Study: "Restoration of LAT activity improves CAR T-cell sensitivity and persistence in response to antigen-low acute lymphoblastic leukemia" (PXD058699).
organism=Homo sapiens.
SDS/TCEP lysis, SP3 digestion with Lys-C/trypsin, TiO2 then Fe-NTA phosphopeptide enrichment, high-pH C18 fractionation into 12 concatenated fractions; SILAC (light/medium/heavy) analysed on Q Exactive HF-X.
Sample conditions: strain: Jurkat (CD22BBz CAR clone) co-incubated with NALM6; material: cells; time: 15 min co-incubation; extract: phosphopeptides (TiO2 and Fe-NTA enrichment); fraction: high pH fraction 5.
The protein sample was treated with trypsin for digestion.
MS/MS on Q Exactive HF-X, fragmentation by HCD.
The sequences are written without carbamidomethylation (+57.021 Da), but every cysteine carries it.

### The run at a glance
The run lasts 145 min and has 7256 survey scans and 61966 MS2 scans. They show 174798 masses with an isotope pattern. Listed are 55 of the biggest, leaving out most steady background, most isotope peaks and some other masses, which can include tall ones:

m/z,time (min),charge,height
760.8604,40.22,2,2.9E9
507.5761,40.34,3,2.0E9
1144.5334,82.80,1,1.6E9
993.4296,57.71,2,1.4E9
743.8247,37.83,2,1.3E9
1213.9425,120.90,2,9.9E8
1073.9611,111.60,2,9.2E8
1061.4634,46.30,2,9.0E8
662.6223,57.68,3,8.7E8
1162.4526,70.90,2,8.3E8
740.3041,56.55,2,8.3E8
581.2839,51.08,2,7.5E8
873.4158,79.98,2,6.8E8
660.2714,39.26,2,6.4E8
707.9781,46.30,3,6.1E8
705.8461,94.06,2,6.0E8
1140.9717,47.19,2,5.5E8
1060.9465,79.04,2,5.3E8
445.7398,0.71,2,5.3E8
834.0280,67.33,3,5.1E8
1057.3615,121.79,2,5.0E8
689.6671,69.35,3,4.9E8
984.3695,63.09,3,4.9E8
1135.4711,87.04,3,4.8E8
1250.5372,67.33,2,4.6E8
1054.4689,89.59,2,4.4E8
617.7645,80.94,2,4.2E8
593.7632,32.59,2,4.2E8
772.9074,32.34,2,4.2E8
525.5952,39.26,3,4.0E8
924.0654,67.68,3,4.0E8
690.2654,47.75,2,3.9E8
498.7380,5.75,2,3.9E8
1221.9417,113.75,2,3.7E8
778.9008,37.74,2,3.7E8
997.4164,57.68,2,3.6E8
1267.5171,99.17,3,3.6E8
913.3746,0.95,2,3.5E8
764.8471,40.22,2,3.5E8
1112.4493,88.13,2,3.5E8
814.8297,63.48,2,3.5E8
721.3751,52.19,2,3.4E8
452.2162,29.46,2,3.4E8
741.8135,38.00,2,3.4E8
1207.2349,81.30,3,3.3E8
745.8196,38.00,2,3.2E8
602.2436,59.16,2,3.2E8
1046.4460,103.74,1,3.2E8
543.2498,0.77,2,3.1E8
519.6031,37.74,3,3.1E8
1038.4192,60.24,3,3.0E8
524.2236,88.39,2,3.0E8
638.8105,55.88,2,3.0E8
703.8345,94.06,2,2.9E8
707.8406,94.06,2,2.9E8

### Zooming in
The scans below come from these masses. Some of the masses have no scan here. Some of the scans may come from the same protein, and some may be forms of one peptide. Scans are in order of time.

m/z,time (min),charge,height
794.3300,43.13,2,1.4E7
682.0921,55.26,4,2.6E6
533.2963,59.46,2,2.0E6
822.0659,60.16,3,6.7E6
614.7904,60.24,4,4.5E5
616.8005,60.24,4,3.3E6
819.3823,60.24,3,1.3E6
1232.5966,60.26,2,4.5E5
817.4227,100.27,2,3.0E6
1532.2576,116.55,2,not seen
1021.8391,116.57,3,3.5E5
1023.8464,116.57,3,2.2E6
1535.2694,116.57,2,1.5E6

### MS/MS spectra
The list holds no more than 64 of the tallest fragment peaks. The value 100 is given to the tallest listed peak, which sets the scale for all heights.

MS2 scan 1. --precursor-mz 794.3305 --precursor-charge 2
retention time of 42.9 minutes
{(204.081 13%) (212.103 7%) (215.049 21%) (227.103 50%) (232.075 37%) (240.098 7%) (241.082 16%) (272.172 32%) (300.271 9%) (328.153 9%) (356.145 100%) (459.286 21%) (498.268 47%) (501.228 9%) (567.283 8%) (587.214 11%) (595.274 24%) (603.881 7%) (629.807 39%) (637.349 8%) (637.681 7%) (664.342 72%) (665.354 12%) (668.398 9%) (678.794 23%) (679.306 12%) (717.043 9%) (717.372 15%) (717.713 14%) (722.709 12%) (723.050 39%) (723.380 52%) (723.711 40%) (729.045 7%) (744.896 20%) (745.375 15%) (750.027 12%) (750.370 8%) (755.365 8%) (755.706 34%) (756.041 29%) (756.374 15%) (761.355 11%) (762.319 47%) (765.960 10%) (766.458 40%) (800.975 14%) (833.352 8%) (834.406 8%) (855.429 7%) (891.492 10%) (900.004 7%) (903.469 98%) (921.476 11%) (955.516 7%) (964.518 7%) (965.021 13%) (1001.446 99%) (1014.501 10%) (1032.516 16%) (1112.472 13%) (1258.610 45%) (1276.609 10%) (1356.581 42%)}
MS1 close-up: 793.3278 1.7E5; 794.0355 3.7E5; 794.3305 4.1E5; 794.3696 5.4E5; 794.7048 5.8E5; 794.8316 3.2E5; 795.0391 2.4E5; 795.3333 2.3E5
Peptide: ACPEEPAAPS(+79.97)PEPR - secure, 99%
Peak identities: 356.145 is internal PEE | 1001.446 is y9 | 903.469 is y9-H3PO4 | 664.342 is y6-H3PO4 | 227.103 is internal PE | 498.268 is y4 | 762.319 is y6 | 1258.610 is y12-H3PO4 | 1356.581 is y12 | 629.807 is y12-H3PO4²⁺ | 232.075 is b2 | 272.172 is y2 | 595.274 is internal PEEPAA | 678.794 is y12²⁺ | 1032.516 is y10-H3PO4 | 204.081 is a2 | 1112.472 is y10-H2O | 587.214 is b5 | 501.228 is y9²⁺ | 833.352 is y7 | 567.283 is y5-H3PO4

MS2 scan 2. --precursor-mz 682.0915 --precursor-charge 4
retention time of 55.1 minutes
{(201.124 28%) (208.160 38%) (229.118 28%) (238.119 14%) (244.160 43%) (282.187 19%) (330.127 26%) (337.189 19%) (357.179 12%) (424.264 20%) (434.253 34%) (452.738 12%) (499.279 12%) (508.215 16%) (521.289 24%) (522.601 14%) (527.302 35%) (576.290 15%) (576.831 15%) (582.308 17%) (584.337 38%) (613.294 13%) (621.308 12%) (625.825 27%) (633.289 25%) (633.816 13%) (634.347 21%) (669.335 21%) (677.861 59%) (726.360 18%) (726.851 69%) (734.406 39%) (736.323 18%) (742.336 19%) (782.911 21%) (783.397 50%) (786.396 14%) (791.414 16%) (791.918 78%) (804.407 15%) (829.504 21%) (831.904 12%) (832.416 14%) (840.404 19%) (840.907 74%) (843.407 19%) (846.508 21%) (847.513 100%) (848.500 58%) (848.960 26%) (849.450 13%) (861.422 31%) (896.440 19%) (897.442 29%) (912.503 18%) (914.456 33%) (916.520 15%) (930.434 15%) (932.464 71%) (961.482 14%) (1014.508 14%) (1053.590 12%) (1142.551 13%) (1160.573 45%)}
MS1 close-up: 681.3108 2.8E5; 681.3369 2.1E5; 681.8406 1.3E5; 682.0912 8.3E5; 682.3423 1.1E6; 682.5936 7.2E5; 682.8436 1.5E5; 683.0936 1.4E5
Peptide: EK(+4.03)GPTTGEGALDLSDVHS(+79.97)PPK(+4.03)SPEGK(+4.03) - secure, 99%
Peak identities: 847.513 is y8 | 791.918 is y15-H3PO4²⁺ | 840.907 is y15²⁺ | 932.464 is b10 | 726.851 is y13²⁺ | 677.861 is y13-H3PO4²⁺ | 783.397 is y14²⁺ | 1160.573 is b12 | 244.160 is b2-H2O | 734.406 is y14-H3PO4²⁺ | 208.160 is y2 | 527.302 is y10-H3PO4²⁺ | 434.253 is y4 | 914.456 is b10-H2O | 861.422 is b9 | 897.442 is y16²⁺ | 229.118 is internal LD | 201.124 is internal LS | 625.825 is y11²⁺ | 521.289 is y5 | 829.504 is y8-H2O | 634.347 is y12-H3PO4²⁺ | 424.264 is y8²⁺ | 843.407 is b9-H2O | 912.503 is y18-H3PO4²⁺ | 804.407 is b8 | 576.290 is y10²⁺ | 576.831 is y11-H3PO4²⁺ | 786.396 is b8-H2O | 522.601 is y14³⁺ | 1014.508 is y9 | 961.482 is y18²⁺ | 1142.551 is b12-H2O | 499.279 is b5-H2O | 1053.590 is y10-H3PO4 | 357.179 is internal GPTT | 831.904 is y15-H2O²⁺

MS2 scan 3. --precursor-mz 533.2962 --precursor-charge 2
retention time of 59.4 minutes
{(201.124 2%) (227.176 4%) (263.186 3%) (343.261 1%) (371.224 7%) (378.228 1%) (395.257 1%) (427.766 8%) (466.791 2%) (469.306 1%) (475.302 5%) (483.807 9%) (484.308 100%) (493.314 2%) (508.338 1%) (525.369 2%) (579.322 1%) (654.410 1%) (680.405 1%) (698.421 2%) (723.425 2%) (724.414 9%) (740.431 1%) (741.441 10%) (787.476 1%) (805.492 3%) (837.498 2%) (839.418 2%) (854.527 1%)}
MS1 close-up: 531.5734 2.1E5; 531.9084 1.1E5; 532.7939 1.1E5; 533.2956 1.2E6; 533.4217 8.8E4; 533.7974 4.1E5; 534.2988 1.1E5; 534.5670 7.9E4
Peptide: ILSES(+79.97)LR(+6.02)R(+6.02) - probable, 95%
Peak identities: 484.308 is precursor-H3PO4²⁺ | 741.441 is y6-H3PO4 | 427.766 is y7-H3PO4²⁺ | 371.224 is y6-H3PO4²⁺ | 227.176 is b2 | 263.186 is y4-H3PO4²⁺ | 525.369 is y4-H3PO4 | 839.418 is y6 | 201.124 is internal LS | 854.527 is y7-H3PO4 | 787.476 is b7-H3PO4 | 343.261 is y2 | 654.410 is y5-H3PO4

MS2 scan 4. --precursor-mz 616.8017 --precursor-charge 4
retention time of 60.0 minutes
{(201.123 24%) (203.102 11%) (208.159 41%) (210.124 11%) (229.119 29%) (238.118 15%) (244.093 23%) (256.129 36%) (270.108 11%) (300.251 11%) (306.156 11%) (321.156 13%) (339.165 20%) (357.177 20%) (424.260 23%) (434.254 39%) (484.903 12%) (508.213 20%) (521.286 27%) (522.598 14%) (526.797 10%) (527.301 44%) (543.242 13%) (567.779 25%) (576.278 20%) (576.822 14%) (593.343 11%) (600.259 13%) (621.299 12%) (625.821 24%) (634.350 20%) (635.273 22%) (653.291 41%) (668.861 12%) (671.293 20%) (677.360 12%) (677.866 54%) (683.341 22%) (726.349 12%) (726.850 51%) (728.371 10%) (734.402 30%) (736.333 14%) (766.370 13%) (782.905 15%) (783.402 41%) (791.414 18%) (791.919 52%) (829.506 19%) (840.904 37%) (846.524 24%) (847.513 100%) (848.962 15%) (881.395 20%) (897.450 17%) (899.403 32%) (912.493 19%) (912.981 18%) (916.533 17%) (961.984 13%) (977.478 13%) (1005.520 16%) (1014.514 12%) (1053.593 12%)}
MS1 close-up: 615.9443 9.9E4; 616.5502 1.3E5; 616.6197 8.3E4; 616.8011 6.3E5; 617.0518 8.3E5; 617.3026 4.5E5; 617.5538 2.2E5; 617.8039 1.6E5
Relative to scan 2, this peptide measures about 261.16 Da lighter. Recurring here: that scan's y8²⁺, y9, y11²⁺, y13²⁺, y14²⁺, y14³⁺, y15²⁺ and y16²⁺. Moved by the same mass: scan 2's b8 to 543.242 (b6 here), b9 to 600.259 (b7 here), b10 to 671.293 (b8 here), b12 to 899.403 (b10 here).
Peptide: GPTTGEGALDLSDVHS(+79.97)PPK(+4.03)SPEGK(+4.03) - secure, 98%
Peak identities: 847.513 is y8 | 677.866 is y13-H3PO4²⁺ | 791.919 is y15-H3PO4²⁺ | 726.850 is y13²⁺ | 527.301 is y10-H3PO4²⁺ | 653.291 is b8-H2O | 208.159 is y2 | 783.402 is y14²⁺ | 434.254 is y4 | 840.904 is y15²⁺ | 256.129 is b3 | 899.403 is b10 | 734.402 is y14-H3PO4²⁺ | 229.119 is internal LD | 521.286 is y5 | 567.779 is y10-NH3²⁺ | 625.821 is y11²⁺ | 201.123 is internal LS | 244.093 is internal GEG | 424.260 is y8²⁺ | 683.341 is y12²⁺ | 357.177 is b4 | 339.165 is b4-H2O | 881.395 is b10-H2O | 634.350 is y12-H3PO4²⁺ | 671.293 is b8 | 829.506 is y8-H2O | 912.493 is y18-H3PO4²⁺ | 916.533 is y9-H3PO4 | 897.450 is y16²⁺ | 1005.520 is y20-H3PO4²⁺ | 238.118 is b3-H2O | 522.598 is y14³⁺ | 766.370 is b9-H2O | 543.242 is b6 | 600.259 is b7 | 484.903 is y13³⁺ | 1053.593 is y10-H3PO4 | 1014.514 is y9 | 203.102 is internal TT

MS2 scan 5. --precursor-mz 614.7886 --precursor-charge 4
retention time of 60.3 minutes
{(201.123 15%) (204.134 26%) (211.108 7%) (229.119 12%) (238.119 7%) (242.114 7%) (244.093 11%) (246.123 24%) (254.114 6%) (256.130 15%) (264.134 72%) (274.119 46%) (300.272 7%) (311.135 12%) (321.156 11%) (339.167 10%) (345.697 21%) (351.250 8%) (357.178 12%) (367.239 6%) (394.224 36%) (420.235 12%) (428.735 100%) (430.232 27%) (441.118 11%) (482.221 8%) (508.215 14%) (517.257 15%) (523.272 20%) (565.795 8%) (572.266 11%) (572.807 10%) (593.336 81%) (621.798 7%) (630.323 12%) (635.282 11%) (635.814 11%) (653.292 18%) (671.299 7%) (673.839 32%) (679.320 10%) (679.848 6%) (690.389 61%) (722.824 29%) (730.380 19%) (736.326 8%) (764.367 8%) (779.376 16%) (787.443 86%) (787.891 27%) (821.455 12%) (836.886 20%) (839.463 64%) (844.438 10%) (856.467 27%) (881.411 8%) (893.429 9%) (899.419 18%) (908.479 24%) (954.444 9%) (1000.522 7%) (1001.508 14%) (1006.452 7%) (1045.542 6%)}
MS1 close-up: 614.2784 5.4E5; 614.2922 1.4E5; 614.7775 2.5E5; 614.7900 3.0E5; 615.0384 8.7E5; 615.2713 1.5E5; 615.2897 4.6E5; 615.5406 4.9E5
Relative to scan 4, this peptide measures about 8.05 Da lighter. Recurring here: scan 4's b3, b4, b8 and b10. Moved by the same mass, divided by the ion's charge: scan 4's y8 to 839.463, y8²⁺ to 420.235, y9 to 1006.452, y11²⁺ to 621.798, y12²⁺ to 679.320.
Peptide: GPTTGEGALDLSDVHS(+79.97)PPKSPEGK - secure, 99%
Peak identities: 839.463 is y8 | 673.839 is y13-H3PO4²⁺ | 722.824 is y13²⁺ | 787.891 is y15-H3PO4²⁺ | 430.232 is y4 | 204.134 is y2 | 908.479 is y9-H3PO4 | 523.272 is y10-H3PO4²⁺ | 836.886 is y15²⁺ | 730.380 is y14-H3PO4²⁺ | 899.419 is b10 | 653.292 is b8-H2O | 779.376 is y14²⁺ | 256.130 is b3 | 201.123 is internal LS | 517.257 is y5 | 1001.508 is y20-H3PO4²⁺ | 821.455 is y8-H2O | 420.235 is y8²⁺ | 357.178 is b4 | 229.119 is internal LD | 630.323 is y12-H3PO4²⁺ | 244.093 is internal GEG | 572.266 is y10²⁺ | 572.807 is y11-H3PO4²⁺ | 339.167 is b4-H2O | 844.438 is y16-H3PO4²⁺ | 679.320 is y12²⁺ | 893.429 is y16²⁺ | 881.411 is b10-H2O | 482.221 is y13³⁺ | 238.119 is b3-H2O | 621.798 is y11²⁺ | 1006.452 is y9 | 671.299 is b8 | 1045.542 is y10-H3PO4

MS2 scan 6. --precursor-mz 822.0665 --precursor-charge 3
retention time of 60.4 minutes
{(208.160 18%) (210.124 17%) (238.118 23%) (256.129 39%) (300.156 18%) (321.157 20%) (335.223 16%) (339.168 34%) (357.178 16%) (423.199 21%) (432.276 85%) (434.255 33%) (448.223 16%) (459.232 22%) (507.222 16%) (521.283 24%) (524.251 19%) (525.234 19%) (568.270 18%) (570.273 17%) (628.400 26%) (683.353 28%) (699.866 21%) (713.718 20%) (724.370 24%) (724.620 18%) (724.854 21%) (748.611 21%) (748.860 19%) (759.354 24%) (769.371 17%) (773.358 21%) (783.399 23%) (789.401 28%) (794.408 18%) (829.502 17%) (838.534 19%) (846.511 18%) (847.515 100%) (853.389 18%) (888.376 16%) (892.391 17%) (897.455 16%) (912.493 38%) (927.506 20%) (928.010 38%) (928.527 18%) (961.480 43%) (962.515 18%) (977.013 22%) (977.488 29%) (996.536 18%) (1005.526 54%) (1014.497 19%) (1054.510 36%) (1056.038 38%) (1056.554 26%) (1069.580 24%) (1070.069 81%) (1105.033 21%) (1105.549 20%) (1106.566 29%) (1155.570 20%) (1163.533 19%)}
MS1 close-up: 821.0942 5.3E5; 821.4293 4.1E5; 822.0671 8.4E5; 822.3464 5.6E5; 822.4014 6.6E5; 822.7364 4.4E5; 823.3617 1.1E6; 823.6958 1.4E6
The same neutral mass as scan 4, in a different charge state and at about the same time. Shared peaks include that scan's b4, y2, y4, y5, y8, y9, y14²⁺ and y16²⁺.
Peptide: GPTTGEGALDLSDVHS(+79.97)PPK(+4.03)SPEGK(+4.03) - probable, 95%
Peak identities: 847.515 is y8 | 1005.526 is y20-H3PO4²⁺ | 961.480 is y18²⁺ | 256.129 is b3 | 912.493 is y18-H3PO4²⁺ | 1056.038 is y21-H3PO4²⁺ | 1054.510 is y20²⁺ | 339.168 is b4-H2O | 434.255 is y4 | 1106.566 is y22-H3PO4²⁺ | 789.401 is precursor-H3PO4³⁺ | 521.283 is y5 | 238.118 is b3-H2O | 783.399 is y14²⁺ | 977.013 is y19-H3PO4²⁺ | 1105.033 is y21²⁺ | 1155.570 is y22²⁺ | 525.234 is b6-H2O | 1014.497 is y9 | 208.160 is y2 | 300.156 is internal PTT | 829.502 is y8-H2O | 897.455 is y16²⁺ | 357.178 is b4

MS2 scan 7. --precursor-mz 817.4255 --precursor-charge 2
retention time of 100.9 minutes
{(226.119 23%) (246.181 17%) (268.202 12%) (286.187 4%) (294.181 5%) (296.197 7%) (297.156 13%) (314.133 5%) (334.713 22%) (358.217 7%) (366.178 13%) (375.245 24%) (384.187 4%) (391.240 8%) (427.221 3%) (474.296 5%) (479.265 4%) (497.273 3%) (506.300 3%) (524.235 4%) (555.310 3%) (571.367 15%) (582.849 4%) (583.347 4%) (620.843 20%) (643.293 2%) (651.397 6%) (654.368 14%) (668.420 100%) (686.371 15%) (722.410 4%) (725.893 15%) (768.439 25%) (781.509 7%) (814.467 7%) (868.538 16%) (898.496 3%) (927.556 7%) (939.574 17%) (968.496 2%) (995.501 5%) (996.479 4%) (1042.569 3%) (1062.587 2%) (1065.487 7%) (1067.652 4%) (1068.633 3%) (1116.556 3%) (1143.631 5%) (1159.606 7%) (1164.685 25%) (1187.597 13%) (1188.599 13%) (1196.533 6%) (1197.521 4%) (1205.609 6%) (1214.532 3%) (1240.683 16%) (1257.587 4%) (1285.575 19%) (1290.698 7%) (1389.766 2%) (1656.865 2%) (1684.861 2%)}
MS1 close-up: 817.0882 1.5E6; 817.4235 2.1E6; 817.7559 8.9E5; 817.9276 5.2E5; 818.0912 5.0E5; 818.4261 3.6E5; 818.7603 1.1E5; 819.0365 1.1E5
Peptide: LS(+79.97)LPTDLKPDLDVK - secure, 99%
Peak identities: 768.439 is precursor-H3PO4²⁺ | 620.843 is y11²⁺ | 246.181 is y2 | 1240.683 is y11 | 686.371 is y6 | 366.178 is a3 | 1290.698 is b12-H3PO4 | 296.197 is b3-H3PO4 | 927.556 is y8 | 814.467 is y7 | 474.296 is y4 | 314.133 is internal PTD | 1143.631 is y10 | 722.410 is b7-H3PO4 | 1042.569 is y9 | 427.221 is internal LPTD | 1389.766 is b13-H3PO4 | 1062.587 is b10-H3PO4

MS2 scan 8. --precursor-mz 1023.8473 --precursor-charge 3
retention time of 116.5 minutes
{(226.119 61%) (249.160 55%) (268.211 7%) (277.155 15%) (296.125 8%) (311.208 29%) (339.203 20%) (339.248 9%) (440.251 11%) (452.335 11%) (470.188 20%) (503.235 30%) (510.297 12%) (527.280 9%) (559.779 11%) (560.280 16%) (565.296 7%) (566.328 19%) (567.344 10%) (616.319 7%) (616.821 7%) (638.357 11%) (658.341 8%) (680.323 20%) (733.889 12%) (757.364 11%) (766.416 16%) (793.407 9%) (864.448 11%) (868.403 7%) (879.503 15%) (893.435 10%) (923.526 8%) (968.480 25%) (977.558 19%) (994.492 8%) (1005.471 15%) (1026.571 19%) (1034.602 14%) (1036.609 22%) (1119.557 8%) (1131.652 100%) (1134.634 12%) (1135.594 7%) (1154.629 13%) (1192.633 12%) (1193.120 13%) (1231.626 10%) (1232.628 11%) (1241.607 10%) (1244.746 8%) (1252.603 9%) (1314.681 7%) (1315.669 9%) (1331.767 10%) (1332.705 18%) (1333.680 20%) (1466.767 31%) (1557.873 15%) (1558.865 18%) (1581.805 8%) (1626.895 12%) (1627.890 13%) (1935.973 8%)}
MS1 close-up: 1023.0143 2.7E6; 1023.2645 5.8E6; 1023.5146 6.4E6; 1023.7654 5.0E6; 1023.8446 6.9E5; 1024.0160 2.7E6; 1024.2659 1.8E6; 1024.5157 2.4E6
Peptide: LVSSAVS(+79.97)PSIIPQEDPSQQFLQQSLER(+6.02) - uncertain, 45%; else LVSS(+79.97)AVSPSIIPQEDPSQQFLQQSLER(+6.02) - outside chance, 20%; else LVS(+79.97)SAVSPSIIPQEDPSQQFLQQSLER(+6.02) - outside chance, 15%; else LVSSAVSPS(+79.97)IIPQEDPSQQFLQQSLER(+6.02) - outside chance, 5%
Too few site-determining ions to place the modification firmly.
Peak identities, assuming the first: 1466.767 is y12 | 968.480 is y16²⁺ | 1036.609 is b11-H3PO4 | 339.203 is internal IPQ | 470.188 is internal PQED | 1026.571 is y8 | 766.416 is y6 | 879.503 is y7 | 1154.629 is y9 | 733.889 is y12²⁺ | 510.297 is y4 | 638.357 is y5 | 1232.628 is b12 13C | 440.251 is y7²⁺ | 1231.626 is b12 | 1935.973 is y16 | 923.526 is b10-H3PO4 | 1581.805 is y13

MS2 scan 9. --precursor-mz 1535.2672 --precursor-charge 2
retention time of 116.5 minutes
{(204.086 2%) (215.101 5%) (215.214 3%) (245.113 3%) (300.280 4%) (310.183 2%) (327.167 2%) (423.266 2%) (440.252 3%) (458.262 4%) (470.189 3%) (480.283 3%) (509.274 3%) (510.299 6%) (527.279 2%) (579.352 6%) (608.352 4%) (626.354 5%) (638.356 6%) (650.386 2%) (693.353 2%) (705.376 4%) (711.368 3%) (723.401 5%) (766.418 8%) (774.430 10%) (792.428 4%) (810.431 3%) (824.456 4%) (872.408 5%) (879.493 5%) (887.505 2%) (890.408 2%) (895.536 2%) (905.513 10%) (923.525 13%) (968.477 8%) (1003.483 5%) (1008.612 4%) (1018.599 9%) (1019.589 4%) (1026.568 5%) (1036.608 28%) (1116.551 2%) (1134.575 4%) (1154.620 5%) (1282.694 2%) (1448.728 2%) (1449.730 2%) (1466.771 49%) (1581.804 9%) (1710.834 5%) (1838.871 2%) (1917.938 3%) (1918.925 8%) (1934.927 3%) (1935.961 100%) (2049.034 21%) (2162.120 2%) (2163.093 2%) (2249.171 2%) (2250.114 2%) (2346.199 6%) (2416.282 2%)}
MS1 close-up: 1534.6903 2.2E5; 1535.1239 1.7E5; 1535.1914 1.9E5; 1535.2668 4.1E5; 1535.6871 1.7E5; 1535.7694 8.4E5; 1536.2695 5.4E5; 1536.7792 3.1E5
Peptide: LVSSAVS(+79.97)PSIIPQEDPSQQFLQQSLER(+6.02) - secure, 98%
Peak identities: 1935.961 is y16 | 1466.771 is y12 | 1036.608 is b11-H3PO4 | 2049.034 is y17 | 923.525 is b10-H3PO4 | 1581.804 is y13 | 968.477 is y16²⁺ | 1918.925 is y16-NH3 | 766.418 is y6 | 510.299 is y4 | 638.356 is y5 | 2346.199 is y20 | 1154.620 is y9 | 626.354 is b7-H3PO4 | 1026.568 is y8 | 879.493 is y7 | 1710.834 is y14 | 1003.483 is b10-H2O | 723.401 is b8-H3PO4 | 458.262 is b5 | 1134.575 is b11 | 440.252 is b5-H2O | 470.189 is internal PQED | 810.431 is b9-H3PO4 | 1917.938 is y16-H2O | 1449.730 is y12-NH3 | 1838.871 is y15 | 890.408 is b9-H2O | 423.266 is y3 | 1116.551 is b11-H2O | 2249.171 is y19 | 1282.694 is y10 | 310.183 is y2 | 2162.120 is y18

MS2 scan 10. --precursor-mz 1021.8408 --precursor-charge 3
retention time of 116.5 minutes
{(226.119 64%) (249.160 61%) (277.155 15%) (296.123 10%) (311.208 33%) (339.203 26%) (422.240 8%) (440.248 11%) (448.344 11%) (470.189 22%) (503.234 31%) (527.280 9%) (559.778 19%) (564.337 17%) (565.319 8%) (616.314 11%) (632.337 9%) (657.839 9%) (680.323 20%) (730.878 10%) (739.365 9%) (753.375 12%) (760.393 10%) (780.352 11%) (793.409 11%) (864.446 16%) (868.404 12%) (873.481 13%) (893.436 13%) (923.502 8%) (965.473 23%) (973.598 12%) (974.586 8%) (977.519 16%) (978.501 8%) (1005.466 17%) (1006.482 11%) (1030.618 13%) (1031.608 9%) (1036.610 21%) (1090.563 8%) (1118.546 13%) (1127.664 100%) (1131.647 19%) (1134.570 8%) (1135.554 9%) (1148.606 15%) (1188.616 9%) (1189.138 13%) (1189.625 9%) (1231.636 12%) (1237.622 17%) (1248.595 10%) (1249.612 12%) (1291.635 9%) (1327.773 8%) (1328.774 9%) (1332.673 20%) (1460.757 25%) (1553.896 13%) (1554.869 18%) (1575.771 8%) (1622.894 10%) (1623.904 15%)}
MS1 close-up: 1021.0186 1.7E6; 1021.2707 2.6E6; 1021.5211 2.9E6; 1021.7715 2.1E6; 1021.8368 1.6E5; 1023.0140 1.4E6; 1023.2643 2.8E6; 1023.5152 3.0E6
Peptide: LVSSAVS(+79.97)PSIIPQEDPSQQFLQQSLER - uncertain, 45%; else LVSS(+79.97)AVSPSIIPQEDPSQQFLQQSLER - outside chance, 20%; else LVS(+79.97)SAVSPSIIPQEDPSQQFLQQSLER - outside chance, 15%; else LVSSAVSPS(+79.97)IIPQEDPSQQFLQQSLER - outside chance, 10%
Too few site-determining ions to place the modification firmly.
Peak identities, assuming the first: 1460.757 is y12 | 965.473 is y16²⁺ | 1036.610 is b11-H3PO4 | 1148.606 is y9 | 873.481 is y7 | 1231.636 is b12 | 440.248 is b5-H2O | 760.393 is y6 | 730.878 is y12²⁺ | 632.337 is y5 | 1134.570 is b11 | 1575.771 is y13

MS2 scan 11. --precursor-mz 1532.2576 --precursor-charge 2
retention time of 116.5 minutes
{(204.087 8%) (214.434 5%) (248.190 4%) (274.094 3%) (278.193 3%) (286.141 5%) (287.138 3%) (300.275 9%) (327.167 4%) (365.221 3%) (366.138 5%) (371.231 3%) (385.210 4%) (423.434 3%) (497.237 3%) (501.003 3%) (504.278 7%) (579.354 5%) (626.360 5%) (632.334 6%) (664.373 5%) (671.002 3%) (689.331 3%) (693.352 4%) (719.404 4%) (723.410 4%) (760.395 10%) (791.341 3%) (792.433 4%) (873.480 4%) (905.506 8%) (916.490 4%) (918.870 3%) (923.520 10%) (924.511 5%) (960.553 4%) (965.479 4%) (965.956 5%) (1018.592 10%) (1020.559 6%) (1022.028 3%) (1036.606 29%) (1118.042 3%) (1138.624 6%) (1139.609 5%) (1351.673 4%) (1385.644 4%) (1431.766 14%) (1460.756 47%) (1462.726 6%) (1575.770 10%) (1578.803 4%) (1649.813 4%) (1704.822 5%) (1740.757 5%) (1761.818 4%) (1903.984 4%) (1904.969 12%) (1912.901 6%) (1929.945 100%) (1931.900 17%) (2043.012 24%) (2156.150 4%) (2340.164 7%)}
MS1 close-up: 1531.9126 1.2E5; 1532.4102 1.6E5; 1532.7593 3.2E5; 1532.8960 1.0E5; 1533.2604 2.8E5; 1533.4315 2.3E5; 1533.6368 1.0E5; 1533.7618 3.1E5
Against scan 9, this peptide measures about 6.02 Da lighter. Moved by the same mass: scan 9's y4 to 504.278, y5 to 632.334, y6 to 760.395, y7 to 873.480, y8 to 1020.559.
Peptide: LVSSAVS(+79.97)PSIIPQEDPSQQFLQQSLER - favoured, 75%; else LVSS(+79.97)AVSPSIIPQEDPSQQFLQQSLER - outside chance, 10%; else none of these - outside chance, 15%
Too few site-determining ions to place the modification firmly.
Peak identities, assuming the first: 1929.945 is y16 | 1460.756 is y12 | 1036.606 is b11-H3PO4 | 2043.012 is y17 | 923.520 is b10-H3PO4 | 1575.770 is y13 | 760.395 is y6 | 2340.164 is y20 | 504.278 is y4 | 1912.901 is y16-NH3 | 1020.559 is y8 | 632.334 is y5 | 1704.822 is y14 | 626.360 is b7-H3PO4 | 723.410 is b8-H3PO4 | 873.480 is y7 | 965.479 is y16²⁺ | 287.138 is y2-NH3 | 1022.028 is y17²⁺

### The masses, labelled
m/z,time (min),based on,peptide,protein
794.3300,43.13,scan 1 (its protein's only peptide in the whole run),ACPEEPAAPS(+79.97)PEPR,KBTBD11 (rests on one peptide)
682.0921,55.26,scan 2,EK(+4.03)GPTTGEGALDLSDVHS(+79.97)PPK(+4.03)SPEGK(+4.03),CEP43
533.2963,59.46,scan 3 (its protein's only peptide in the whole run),ILSES(+79.97)LR(+6.02)R(+6.02),MANSC1 (rests on one peptide)
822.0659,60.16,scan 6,GPTTGEGALDLSDVHS(+79.97)PPK(+4.03)SPEGK(+4.03),CEP43
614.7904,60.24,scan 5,GPTTGEGALDLSDVHS(+79.97)PPKSPEGK,CEP43
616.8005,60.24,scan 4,GPTTGEGALDLSDVHS(+79.97)PPK(+4.03)SPEGK(+4.03),CEP43
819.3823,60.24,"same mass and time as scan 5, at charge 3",GPTTGEGALDLSDVHS(+79.97)PPKSPEGK,CEP43
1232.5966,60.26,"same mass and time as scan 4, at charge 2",GPTTGEGALDLSDVHS(+79.97)PPK(+4.03)SPEGK(+4.03),CEP43
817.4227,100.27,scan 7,LS(+79.97)LPTDLKPDLDVK,STXBP5
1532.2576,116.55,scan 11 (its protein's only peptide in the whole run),LVSSAVS(+79.97)PSIIPQEDPSQQFLQQSLER (site uncertain),INTS4 (rests on one peptide)
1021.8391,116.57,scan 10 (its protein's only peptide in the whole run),LVSSAVS(+79.97)PSIIPQEDPSQQFLQQSLER (site uncertain),INTS4 (rests on one peptide)
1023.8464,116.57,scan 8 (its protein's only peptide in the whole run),LVSSAVS(+79.97)PSIIPQEDPSQQFLQQSLER(+6.02) (site uncertain),INTS4 (rests on one peptide)
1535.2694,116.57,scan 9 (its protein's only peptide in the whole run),LVSSAVS(+79.97)PSIIPQEDPSQQFLQQSLER(+6.02),INTS4 (rests on one peptide)

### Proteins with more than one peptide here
- Scans 2, 4, 5 and 6: 2 peptides of Centrosomal protein 43 (CEP43, O95684). These scans cover residues 139-164 of its 399 residues.